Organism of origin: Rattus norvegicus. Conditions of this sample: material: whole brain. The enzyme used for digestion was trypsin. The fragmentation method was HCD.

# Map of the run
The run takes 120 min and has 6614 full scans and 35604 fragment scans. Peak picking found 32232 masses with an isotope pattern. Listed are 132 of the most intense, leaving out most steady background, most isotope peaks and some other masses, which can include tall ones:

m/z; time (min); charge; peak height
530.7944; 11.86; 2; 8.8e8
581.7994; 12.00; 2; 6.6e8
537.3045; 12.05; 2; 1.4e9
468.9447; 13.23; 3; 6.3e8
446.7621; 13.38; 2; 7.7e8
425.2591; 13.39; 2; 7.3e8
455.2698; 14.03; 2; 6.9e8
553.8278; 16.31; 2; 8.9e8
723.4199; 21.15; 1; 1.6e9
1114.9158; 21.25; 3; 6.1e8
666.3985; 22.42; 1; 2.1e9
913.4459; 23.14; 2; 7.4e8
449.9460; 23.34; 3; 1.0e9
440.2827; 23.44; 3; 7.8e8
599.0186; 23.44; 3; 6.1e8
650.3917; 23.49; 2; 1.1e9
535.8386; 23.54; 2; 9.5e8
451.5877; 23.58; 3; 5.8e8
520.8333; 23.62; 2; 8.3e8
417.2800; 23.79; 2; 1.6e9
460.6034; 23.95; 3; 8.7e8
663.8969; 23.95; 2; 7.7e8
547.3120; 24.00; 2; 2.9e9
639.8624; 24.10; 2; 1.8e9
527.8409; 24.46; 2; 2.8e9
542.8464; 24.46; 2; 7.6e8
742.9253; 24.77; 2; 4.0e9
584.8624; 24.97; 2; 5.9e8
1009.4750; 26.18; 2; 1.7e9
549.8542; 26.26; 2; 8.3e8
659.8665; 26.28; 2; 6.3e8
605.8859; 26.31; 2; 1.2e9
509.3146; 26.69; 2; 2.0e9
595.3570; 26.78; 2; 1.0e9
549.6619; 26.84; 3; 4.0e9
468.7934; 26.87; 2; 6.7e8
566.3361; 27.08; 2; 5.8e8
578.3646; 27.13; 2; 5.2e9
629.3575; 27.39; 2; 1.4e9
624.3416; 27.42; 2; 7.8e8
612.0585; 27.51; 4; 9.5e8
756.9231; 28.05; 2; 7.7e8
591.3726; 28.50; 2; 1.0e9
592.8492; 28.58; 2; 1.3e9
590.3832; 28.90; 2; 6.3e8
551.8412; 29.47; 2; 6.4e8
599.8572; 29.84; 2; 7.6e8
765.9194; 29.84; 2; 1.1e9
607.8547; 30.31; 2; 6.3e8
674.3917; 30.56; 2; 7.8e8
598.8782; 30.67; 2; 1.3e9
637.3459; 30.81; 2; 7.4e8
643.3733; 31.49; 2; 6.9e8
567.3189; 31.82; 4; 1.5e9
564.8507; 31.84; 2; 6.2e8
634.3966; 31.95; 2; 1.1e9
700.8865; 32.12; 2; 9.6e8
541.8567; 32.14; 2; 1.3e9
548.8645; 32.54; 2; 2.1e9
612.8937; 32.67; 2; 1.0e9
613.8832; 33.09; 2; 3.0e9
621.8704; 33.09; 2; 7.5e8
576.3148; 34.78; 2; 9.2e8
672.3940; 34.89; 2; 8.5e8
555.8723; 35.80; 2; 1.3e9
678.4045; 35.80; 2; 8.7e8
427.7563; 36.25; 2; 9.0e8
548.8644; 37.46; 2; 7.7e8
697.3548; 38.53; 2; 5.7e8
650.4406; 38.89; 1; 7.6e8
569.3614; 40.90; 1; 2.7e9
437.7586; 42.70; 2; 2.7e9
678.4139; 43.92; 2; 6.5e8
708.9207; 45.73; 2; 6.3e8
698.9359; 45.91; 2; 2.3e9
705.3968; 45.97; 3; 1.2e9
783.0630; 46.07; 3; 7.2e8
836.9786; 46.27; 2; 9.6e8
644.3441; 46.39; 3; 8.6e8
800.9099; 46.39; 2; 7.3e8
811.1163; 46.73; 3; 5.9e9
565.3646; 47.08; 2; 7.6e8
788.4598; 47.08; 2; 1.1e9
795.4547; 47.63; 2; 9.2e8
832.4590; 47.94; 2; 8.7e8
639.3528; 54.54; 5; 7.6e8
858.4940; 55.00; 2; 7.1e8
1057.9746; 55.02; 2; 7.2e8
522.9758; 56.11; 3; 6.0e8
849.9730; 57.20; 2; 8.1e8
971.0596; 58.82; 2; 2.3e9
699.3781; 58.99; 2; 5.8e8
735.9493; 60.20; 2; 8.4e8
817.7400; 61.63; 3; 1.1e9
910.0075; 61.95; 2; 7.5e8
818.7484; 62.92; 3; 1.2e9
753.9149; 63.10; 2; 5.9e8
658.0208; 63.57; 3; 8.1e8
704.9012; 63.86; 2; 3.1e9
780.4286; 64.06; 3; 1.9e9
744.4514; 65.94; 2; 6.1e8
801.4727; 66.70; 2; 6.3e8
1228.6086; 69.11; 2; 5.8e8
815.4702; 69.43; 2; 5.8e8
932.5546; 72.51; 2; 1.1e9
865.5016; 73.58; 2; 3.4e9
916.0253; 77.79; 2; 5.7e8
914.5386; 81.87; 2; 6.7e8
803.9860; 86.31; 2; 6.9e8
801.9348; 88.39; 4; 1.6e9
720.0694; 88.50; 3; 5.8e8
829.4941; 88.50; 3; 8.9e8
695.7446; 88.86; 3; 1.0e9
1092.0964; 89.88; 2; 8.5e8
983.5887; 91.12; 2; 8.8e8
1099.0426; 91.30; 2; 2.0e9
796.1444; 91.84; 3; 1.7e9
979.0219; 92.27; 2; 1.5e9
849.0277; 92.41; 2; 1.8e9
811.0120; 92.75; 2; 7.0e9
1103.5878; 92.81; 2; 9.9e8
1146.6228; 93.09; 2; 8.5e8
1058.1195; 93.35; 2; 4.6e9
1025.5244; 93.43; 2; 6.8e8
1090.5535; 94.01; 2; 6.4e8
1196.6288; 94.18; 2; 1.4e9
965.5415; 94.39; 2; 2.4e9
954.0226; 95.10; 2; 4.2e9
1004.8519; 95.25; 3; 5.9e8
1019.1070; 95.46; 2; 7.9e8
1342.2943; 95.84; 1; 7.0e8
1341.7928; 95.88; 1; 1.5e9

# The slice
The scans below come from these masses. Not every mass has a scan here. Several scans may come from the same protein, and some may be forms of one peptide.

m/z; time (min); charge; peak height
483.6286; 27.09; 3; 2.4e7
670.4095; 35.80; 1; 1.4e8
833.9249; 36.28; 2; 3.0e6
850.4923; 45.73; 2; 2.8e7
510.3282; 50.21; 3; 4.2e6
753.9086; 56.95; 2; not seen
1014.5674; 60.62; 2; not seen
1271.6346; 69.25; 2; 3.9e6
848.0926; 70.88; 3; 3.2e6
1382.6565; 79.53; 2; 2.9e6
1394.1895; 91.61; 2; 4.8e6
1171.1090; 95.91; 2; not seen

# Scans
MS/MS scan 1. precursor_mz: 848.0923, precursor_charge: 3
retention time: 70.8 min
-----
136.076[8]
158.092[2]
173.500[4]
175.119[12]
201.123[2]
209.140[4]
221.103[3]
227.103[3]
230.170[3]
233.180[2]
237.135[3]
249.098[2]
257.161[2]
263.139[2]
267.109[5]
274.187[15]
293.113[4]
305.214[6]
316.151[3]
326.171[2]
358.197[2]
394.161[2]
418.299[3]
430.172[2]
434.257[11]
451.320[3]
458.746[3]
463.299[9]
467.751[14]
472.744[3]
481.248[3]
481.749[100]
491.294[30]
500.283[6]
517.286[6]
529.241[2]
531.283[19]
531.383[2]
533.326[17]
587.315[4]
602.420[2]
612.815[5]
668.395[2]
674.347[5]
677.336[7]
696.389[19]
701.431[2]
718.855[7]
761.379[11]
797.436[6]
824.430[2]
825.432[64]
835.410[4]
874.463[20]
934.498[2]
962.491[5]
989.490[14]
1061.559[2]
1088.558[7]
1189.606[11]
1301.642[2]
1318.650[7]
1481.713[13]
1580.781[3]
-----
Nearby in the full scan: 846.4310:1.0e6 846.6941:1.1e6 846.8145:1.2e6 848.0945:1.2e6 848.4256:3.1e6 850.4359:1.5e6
Best candidate: (+304.21)-EVYEHVYETVDISSSPEVR - 0.99
Protein: Protein lin-7 homolog C (Lin7c, Q792I0)
Annotation:
- Imm-Y, 136.076
- y1-NH3, 158.092
- y1, 175.119
- int(TV), 201.123
- int(HV-CO), 209.140
- int(PE), 227.103
- int(HV), 237.135
- int(EH-H2O), 249.098
- y2-NH3, 257.161
- int(VY), 263.139
- int(EH), 267.109
- y2, 274.187
- int(YE), 293.113
- intact tag, 305.214
- int(TVD), 316.151
- int(PEV), 326.171
- int(YET), 394.161
- int(YEH), 430.172
- b1, 434.257
- b5-H2O^2, 472.744
- b5^2, 481.749
- y4, 500.283
- int(VYEH), 529.241
- b6^2, 531.283
- b2, 533.326
- y5, 587.315
- b7^2, 612.815
- a3, 668.395
- y6, 674.347
- b8^2, 677.336
- b3, 696.389
- b9-H2O^2, 718.855
- y7, 761.379
- a4, 797.436
- b4, 825.432
- y8, 874.463
- a5, 934.498
- b5, 962.491
- y9, 989.490
- b6, 1061.559
- y10, 1088.558
- y11, 1189.606
- y12, 1318.650
- y13, 1481.713
- y14, 1580.781

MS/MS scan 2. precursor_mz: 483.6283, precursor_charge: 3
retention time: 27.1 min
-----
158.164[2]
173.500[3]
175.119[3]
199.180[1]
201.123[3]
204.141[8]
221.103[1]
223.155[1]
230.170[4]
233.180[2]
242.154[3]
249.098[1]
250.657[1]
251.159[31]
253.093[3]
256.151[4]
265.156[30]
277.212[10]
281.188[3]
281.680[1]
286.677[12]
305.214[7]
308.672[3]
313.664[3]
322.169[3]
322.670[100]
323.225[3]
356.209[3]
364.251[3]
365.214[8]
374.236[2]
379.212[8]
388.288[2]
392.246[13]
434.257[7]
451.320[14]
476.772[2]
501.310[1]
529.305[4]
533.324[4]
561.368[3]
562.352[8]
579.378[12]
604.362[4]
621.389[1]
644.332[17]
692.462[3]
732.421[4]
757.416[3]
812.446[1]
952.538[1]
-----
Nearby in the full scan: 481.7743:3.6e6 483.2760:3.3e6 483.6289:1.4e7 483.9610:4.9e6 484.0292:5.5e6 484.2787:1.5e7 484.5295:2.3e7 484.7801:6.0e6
Best candidate: (+304.21)-SHDLIQK(+304.21) - 0.99
Protein: Choline-phosphate cytidylyltransferase B (Pcyt1b, Q9QZC4)
Annotation:
- int(HD), 253.093
- b2-H2O^2, 256.151
- b2^2, 265.156
- y2-NH3^2, 281.680
- intact tag, 305.214
- b3-H2O^2, 313.664
- b3^2, 322.670
- a1, 364.251
- b4^2, 379.212
- b1, 392.246
- y1, 451.320
- a2, 501.310
- b2, 529.305
- y2-H2O, 561.368
- y2-NH3, 562.352
- y2, 579.378
- b3, 644.332
- y3, 692.462
- b4, 757.416

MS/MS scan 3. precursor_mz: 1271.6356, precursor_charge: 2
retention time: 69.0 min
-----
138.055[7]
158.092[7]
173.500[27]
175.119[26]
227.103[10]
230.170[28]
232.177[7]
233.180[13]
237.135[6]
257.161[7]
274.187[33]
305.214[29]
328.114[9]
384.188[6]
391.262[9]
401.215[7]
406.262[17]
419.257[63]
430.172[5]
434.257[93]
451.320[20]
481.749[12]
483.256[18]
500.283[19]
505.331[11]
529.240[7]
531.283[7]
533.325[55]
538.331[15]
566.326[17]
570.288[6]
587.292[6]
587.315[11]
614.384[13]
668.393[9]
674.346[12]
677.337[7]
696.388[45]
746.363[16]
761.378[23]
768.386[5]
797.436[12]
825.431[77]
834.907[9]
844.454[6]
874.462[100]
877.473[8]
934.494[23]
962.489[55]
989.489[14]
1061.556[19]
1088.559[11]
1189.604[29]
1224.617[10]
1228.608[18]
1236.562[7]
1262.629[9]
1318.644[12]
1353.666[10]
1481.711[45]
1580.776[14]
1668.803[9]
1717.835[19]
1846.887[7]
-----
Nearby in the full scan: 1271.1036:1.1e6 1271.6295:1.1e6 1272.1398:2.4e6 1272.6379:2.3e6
The same neutral mass as scan 1, at another charge, but 2 min earlier. The peaks in common include that scan's y7, y8, y9, y10, y11, y12, y13 and y14.
Best candidate: (+304.21)-EVYEHVYETVDISSSPEVR - 0.99
Protein: Protein lin-7 homolog C (Lin7c, Q792I0)
Annotation:
- y1-NH3, 158.092
- y1, 175.119
- int(PE), 227.103
- int(HV), 237.135
- y2-NH3, 257.161
- y2, 274.187
- intact tag, 305.214
- a1, 406.262
- int(YEH), 430.172
- b1, 434.257
- y4-NH3, 483.256
- y4, 500.283
- a2, 505.331
- int(VYEH), 529.240
- b2, 533.325
- y5-NH3, 570.288
- y5, 587.315
- a3, 668.393
- y6, 674.346
- b3, 696.388
- y7, 761.378
- b10-H2O^2, 768.386
- a4, 797.436
- b4, 825.431
- b11^2, 834.907
- y8, 874.462
- a5, 934.494
- b5, 962.489
- y9, 989.489
- b6, 1061.556
- y10, 1088.559
- y11, 1189.604
- b7, 1224.617
- precursor-H2O^2, 1262.629
- y12, 1318.644
- b8, 1353.666
- y13, 1481.711
- y14, 1580.776
- b11, 1668.803
- y15, 1717.835
- y16, 1846.887

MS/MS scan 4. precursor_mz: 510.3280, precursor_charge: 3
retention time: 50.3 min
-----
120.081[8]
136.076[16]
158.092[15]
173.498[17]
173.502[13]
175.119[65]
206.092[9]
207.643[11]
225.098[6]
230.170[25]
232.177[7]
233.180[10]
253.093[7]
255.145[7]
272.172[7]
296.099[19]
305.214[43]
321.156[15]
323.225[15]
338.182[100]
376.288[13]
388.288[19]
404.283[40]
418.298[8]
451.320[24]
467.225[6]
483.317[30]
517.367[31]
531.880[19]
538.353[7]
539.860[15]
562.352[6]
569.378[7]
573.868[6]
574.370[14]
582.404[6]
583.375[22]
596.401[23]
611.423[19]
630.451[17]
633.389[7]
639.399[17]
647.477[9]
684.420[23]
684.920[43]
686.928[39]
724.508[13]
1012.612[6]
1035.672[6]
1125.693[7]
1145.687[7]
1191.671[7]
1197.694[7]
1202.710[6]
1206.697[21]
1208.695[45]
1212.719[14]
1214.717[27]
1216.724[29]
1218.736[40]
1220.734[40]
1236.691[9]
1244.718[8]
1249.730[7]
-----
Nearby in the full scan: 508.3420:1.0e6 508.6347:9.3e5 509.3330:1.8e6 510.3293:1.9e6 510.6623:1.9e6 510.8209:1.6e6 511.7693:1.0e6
Best candidate: (+304.21)-VLLK(+304.21)EYR - 0.99
Protein: Phosphatidylinositol transfer protein alpha isoform (Pitpna, P16446)
Annotation:
- Imm-Y, 136.076
- y1-NH3, 158.092
- y1, 175.119
- intact tag, 305.214
- y2-NH3, 321.156
- y2, 338.182
- a1, 376.288
- b1, 404.283
- y3, 467.225
- b2, 517.367
- b4^2, 531.880
- b5^2, 596.401
- b3, 630.451
- y5, 1012.612
- y6, 1125.693

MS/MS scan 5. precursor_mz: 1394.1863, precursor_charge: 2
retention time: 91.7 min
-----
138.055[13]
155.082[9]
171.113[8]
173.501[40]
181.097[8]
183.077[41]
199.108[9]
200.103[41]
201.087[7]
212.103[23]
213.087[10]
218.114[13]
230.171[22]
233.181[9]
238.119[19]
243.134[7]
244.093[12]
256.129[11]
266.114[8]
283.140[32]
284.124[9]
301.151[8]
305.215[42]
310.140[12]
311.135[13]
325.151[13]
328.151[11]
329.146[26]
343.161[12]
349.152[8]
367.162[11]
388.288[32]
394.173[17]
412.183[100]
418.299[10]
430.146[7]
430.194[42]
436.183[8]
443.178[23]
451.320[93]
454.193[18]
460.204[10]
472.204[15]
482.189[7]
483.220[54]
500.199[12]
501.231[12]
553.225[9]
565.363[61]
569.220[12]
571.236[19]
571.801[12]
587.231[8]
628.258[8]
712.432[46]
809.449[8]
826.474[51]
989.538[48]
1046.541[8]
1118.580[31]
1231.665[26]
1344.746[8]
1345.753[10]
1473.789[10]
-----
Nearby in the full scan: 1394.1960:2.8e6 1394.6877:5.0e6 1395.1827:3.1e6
Best candidate: (+42.01)-SAQTASGPTEDQVEILEYNFNK(+304.21) - 0.99
Protein: Homeodomain-only protein (Hopx, Q78ZR5)
Annotation:
- int(GP), 155.082
- int(PT-CO), 171.113
- int(PT-H2O), 181.097
- b2-H2O, 183.077
- int(PT), 199.108
- int(AQ), 200.103
- b2, 201.087
- int(GPT-H2O), 238.119
- int(EI), 243.134
- int(DQ), 244.093
- int(GPT), 256.129
- a3, 301.151
- intact tag, 305.215
- int(PTE-H2O), 310.140
- b3-H2O, 311.135
- int(PTE), 328.151
- b3, 329.146
- int(DQV), 343.161
- b4-H2O, 412.183
- b4, 430.194
- int(PTED), 443.178
- y1, 451.320
- int(EDQV), 472.204
- b5-H2O, 483.220
- b5, 501.231
- y2, 565.363
- b6-NH3, 571.236
- b7-NH3, 628.258
- y3, 712.432
- y4-NH3, 809.449
- y4, 826.474
- y5, 989.538
- y6, 1118.580
- y7, 1231.665
- y8, 1344.746
- y8 13C, 1345.753
- y9, 1473.789

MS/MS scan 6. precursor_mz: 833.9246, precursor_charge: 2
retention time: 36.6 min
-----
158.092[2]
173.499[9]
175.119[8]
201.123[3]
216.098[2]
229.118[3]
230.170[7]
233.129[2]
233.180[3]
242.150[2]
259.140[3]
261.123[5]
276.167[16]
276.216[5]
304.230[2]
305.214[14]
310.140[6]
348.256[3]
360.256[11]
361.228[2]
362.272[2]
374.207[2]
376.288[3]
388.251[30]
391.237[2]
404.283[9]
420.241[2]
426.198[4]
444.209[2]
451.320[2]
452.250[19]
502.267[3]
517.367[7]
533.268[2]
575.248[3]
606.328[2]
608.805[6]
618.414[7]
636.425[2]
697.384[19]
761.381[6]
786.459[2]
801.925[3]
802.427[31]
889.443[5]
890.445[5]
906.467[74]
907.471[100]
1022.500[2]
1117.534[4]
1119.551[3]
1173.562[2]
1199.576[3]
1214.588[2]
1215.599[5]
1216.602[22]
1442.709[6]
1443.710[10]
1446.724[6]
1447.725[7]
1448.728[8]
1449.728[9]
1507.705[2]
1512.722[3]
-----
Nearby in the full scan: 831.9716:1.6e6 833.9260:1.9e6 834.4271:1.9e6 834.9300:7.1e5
Best candidate: (+304.21)-M(+15.99)PPDPYLQETR - 0.99
Protein: Proline-rich transmembrane protein 1 (Prrt1, Q6MG82)
Annotation:
- y1-NH3, 158.092
- y1, 175.119
- y2-NH3, 259.140
- y2, 276.167
- intact tag, 305.214
- int(PPD), 310.140
- int(PYL), 374.207
- b1, 452.250
- int(PYLQ), 502.267
- y4, 533.268
- b4-CH4SO, 697.384
- b4, 761.381
- precursor-CH4SO^2, 801.925
- y7-NH3, 889.443
- y7-NH3 13C, 890.445
- y7, 906.467
- y10, 1215.599

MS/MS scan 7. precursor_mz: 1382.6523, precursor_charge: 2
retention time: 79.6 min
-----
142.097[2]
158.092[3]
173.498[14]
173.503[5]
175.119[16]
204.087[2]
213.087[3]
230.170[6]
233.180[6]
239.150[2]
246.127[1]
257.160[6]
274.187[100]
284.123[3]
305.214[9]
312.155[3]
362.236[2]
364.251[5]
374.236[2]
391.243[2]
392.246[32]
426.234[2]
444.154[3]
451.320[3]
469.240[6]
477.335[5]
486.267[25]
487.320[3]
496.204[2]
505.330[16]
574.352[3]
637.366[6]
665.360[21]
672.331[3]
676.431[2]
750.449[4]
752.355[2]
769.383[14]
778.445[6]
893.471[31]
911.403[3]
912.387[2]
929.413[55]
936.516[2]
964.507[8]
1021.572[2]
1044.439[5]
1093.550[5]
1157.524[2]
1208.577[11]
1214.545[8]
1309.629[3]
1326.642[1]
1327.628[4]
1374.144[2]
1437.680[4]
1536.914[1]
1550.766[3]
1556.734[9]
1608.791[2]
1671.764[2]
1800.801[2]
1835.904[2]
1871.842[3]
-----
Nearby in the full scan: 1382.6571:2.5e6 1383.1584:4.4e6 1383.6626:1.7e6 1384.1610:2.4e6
Best candidate: (+304.21)-SLC(+57.02)LDAEDTQLGLDC(+57.02)PGEPDVR - 0.99
Protein: Pleckstrin and Sec7 domain containing 2 (Psd2, A0ABK0L6K1)
Annotation:
- y1-NH3, 158.092
- y1, 175.119
- int(PD), 213.087
- y2-NH3, 257.160
- y2, 274.187
- int(PGE), 284.123
- intact tag, 305.214
- int(PDV), 312.155
- a1, 364.251
- b1, 392.246
- int(C(+57.02)PGE), 444.154
- y4-NH3, 469.240
- a2, 477.335
- y4, 486.267
- b2-H2O, 487.320
- int(PGEPD), 496.204
- b2, 505.330
- a3, 637.366
- b3, 665.360
- y6, 672.331
- a4, 750.449
- y7-NH3, 752.355
- y7, 769.383
- b4, 778.445
- b5, 893.471
- y8-H2O, 911.403
- y8-NH3, 912.387
- y8, 929.413
- a6, 936.516
- b6, 964.507
- y9, 1044.439
- b7, 1093.550
- y10, 1157.524
- b8, 1208.577
- y11, 1214.545
- b9, 1309.629
- y12, 1327.628
- precursor-NH3^2, 1374.144
- b10, 1437.680
- b11, 1550.766
- y14, 1556.734
- y15, 1671.764
- y16, 1800.801
- b14, 1835.904
- y17, 1871.842

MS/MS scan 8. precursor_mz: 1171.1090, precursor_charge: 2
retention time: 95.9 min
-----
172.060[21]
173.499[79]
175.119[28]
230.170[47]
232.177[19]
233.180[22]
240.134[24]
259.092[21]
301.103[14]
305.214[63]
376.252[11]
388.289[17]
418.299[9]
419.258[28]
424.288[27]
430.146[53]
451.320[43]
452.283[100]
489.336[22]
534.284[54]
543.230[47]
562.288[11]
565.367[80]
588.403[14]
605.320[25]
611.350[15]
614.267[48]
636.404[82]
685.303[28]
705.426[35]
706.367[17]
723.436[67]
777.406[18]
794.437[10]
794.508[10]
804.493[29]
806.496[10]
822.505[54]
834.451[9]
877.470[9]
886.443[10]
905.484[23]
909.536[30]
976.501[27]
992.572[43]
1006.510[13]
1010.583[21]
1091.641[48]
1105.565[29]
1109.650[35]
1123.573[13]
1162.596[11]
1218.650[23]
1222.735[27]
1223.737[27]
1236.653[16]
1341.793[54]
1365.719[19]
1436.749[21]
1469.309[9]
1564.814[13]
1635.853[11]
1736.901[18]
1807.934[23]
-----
Best candidate: (+304.21)-NDATAQAFLAEASVMTQLR - 0.99
Protein: Tyrosine-protein kinase CSK (Csk, P32577)
Annotation:
- y1, 175.119
- intact tag, 305.214
- b1, 419.258
- b2, 534.284
- b3, 605.320
- b4, 706.367
- b5, 777.406
- y7, 834.451
- y8, 905.484
- b7, 976.501
- y10, 1105.565
- b8, 1123.573
- precursor-NH3^2, 1162.596
- y11, 1218.650
- b9, 1236.653
- y12, 1365.719
- y14, 1564.814
- y15, 1635.853
- y16, 1736.901
- y17, 1807.934

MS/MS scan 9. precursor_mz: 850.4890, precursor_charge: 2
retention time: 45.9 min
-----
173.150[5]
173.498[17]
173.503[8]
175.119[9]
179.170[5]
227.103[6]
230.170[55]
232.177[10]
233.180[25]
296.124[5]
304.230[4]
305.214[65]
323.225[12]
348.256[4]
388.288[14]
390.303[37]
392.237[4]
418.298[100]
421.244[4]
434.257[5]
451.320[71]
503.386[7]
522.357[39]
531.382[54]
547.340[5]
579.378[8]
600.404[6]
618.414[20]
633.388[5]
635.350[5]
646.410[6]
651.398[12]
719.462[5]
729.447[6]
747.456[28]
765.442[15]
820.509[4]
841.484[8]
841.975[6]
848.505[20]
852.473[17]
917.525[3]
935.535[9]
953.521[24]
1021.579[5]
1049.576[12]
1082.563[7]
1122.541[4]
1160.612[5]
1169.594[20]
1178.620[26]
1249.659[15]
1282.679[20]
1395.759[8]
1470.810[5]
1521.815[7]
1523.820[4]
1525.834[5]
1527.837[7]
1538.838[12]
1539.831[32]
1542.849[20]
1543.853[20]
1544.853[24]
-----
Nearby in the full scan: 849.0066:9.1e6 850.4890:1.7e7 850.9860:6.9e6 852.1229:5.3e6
Best candidate: (+304.21)-LLSETSNEAK(+304.21) - 0.99
Protein: Tetraspanin (Tspan8, O55158)
Annotation:
- intact tag, 305.214
- a1, 390.303
- b1, 418.298
- y1, 451.320
- a2, 503.386
- y2, 522.357
- b2, 531.382
- b3-H2O, 600.404
- b3, 618.414
- y3-H2O, 633.388
- y3, 651.398
- a4, 719.462
- b4-H2O, 729.447
- b4, 747.456
- y4, 765.442
- a5, 820.509
- precursor-H2O^2, 841.484
- precursor-NH3^2, 841.975
- b5, 848.505
- y5, 852.473
- b6-H2O, 917.525
- b6, 935.535
- y6, 953.521
- a7, 1021.579
- b7, 1049.576
- y7, 1082.563
- b8-H2O, 1160.612
- y8, 1169.594
- b8, 1178.620
- b9, 1249.659
- y9, 1282.679

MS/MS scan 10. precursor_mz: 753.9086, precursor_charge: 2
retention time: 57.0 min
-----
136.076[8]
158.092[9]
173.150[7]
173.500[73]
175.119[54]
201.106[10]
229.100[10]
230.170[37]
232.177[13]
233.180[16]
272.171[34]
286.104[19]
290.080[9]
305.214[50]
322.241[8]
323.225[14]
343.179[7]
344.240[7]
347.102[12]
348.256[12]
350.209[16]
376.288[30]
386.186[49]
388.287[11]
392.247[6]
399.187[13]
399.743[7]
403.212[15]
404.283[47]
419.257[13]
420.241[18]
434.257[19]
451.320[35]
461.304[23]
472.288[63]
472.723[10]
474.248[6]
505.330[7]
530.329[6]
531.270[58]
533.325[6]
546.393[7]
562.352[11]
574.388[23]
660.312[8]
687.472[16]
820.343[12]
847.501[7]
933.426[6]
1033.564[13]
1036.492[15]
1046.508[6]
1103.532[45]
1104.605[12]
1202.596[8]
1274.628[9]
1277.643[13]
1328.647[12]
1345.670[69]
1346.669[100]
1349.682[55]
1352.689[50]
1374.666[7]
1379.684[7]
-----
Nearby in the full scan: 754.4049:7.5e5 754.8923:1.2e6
Best candidate: (+304.21)-VGLIC(+57.02)EGAPMR - 0.99
Protein: Aminomethyltransferase (Amt, Q5XI85)
Annotation:
- y1-NH3, 158.092
- y1, 175.119
- intact tag, 305.214
- int(C(+57.02)EG), 347.102
- a1, 376.288
- y3-NH3, 386.186
- y3, 403.212
- b1, 404.283
- b2, 461.304
- y4, 474.248
- y5, 531.270
- a3, 546.393
- b3, 574.388
- y6, 660.312
- b4, 687.472
- y7, 820.343
- b5, 847.501
- y8, 933.426
- b7, 1033.564
- y9, 1046.508
- y10, 1103.532
- b8, 1104.605

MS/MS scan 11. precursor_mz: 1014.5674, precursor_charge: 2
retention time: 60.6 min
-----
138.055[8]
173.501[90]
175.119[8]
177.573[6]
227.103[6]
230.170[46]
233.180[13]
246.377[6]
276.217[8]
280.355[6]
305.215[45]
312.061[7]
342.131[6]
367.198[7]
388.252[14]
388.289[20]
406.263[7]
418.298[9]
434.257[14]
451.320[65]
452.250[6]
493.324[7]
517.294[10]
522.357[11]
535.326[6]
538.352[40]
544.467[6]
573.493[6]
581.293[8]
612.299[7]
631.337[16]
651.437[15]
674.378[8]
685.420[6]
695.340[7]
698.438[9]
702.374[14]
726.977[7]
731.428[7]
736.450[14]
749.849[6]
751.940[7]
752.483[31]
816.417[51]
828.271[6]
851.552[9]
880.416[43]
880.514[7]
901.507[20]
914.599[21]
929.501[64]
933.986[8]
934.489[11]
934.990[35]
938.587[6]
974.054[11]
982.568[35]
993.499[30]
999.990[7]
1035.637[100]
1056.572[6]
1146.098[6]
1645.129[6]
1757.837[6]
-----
Best candidate: (+304.21)-M(+15.99)ENANIPSVTLSK(+304.21) - 0.99
Protein: Type II inositol 1,4,5-trisphosphate 5-phosphatase (Inpp5b, D4A2N2)
Annotation:
- intact tag, 305.215
- y1, 451.320
- b1, 452.250
- b2-CH4SO, 517.294
- y2, 538.352
- b2, 581.293
- b3-CH4SO, 631.337
- y3, 651.437
- b3, 695.340
- b4-CH4SO, 702.374
- y4, 752.483
- b5-CH4SO, 816.417
- y5, 851.552
- b5, 880.416
- b6-CH4SO, 929.501
- y6, 938.587
- precursor-CH4SO^2, 982.568
- b6, 993.499
- y7, 1035.637

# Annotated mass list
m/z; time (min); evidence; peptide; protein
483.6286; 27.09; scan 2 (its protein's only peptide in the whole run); (+304.21)-SHDLIQK(+304.21); Pcyt1b (rests on one peptide)
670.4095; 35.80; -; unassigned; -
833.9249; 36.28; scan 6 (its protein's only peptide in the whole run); (+304.21)-M(+15.99)PPDPYLQETR; Prrt1 (rests on one peptide)
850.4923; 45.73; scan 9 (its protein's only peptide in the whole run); (+304.21)-LLSETSNEAK(+304.21); Tspan8 (rests on one peptide)
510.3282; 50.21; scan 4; (+304.21)-VLLK(+304.21)EYR; Pitpna
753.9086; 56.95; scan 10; (+304.21)-VGLIC(+57.02)EGAPMR; Amt
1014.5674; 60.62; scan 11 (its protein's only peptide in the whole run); (+304.21)-M(+15.99)ENANIPSVTLSK(+304.21); Inpp5b (rests on one peptide)
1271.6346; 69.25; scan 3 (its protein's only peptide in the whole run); (+304.21)-EVYEHVYETVDISSSPEVR; Lin7c (rests on one peptide)
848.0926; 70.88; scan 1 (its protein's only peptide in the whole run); (+304.21)-EVYEHVYETVDISSSPEVR; Lin7c (rests on one peptide)
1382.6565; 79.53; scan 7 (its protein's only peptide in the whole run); (+304.21)-SLC(+57.02)LDAEDTQLGLDC(+57.02)PGEPDVR; Psd2 (rests on one peptide)
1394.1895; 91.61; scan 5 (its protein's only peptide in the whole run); (+42.01)-SAQTASGPTEDQVEILEYNFNK(+304.21); Hopx (rests on one peptide)
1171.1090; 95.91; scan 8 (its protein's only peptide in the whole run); (+304.21)-NDATAQAFLAEASVMTQLR; Csk (rests on one peptide)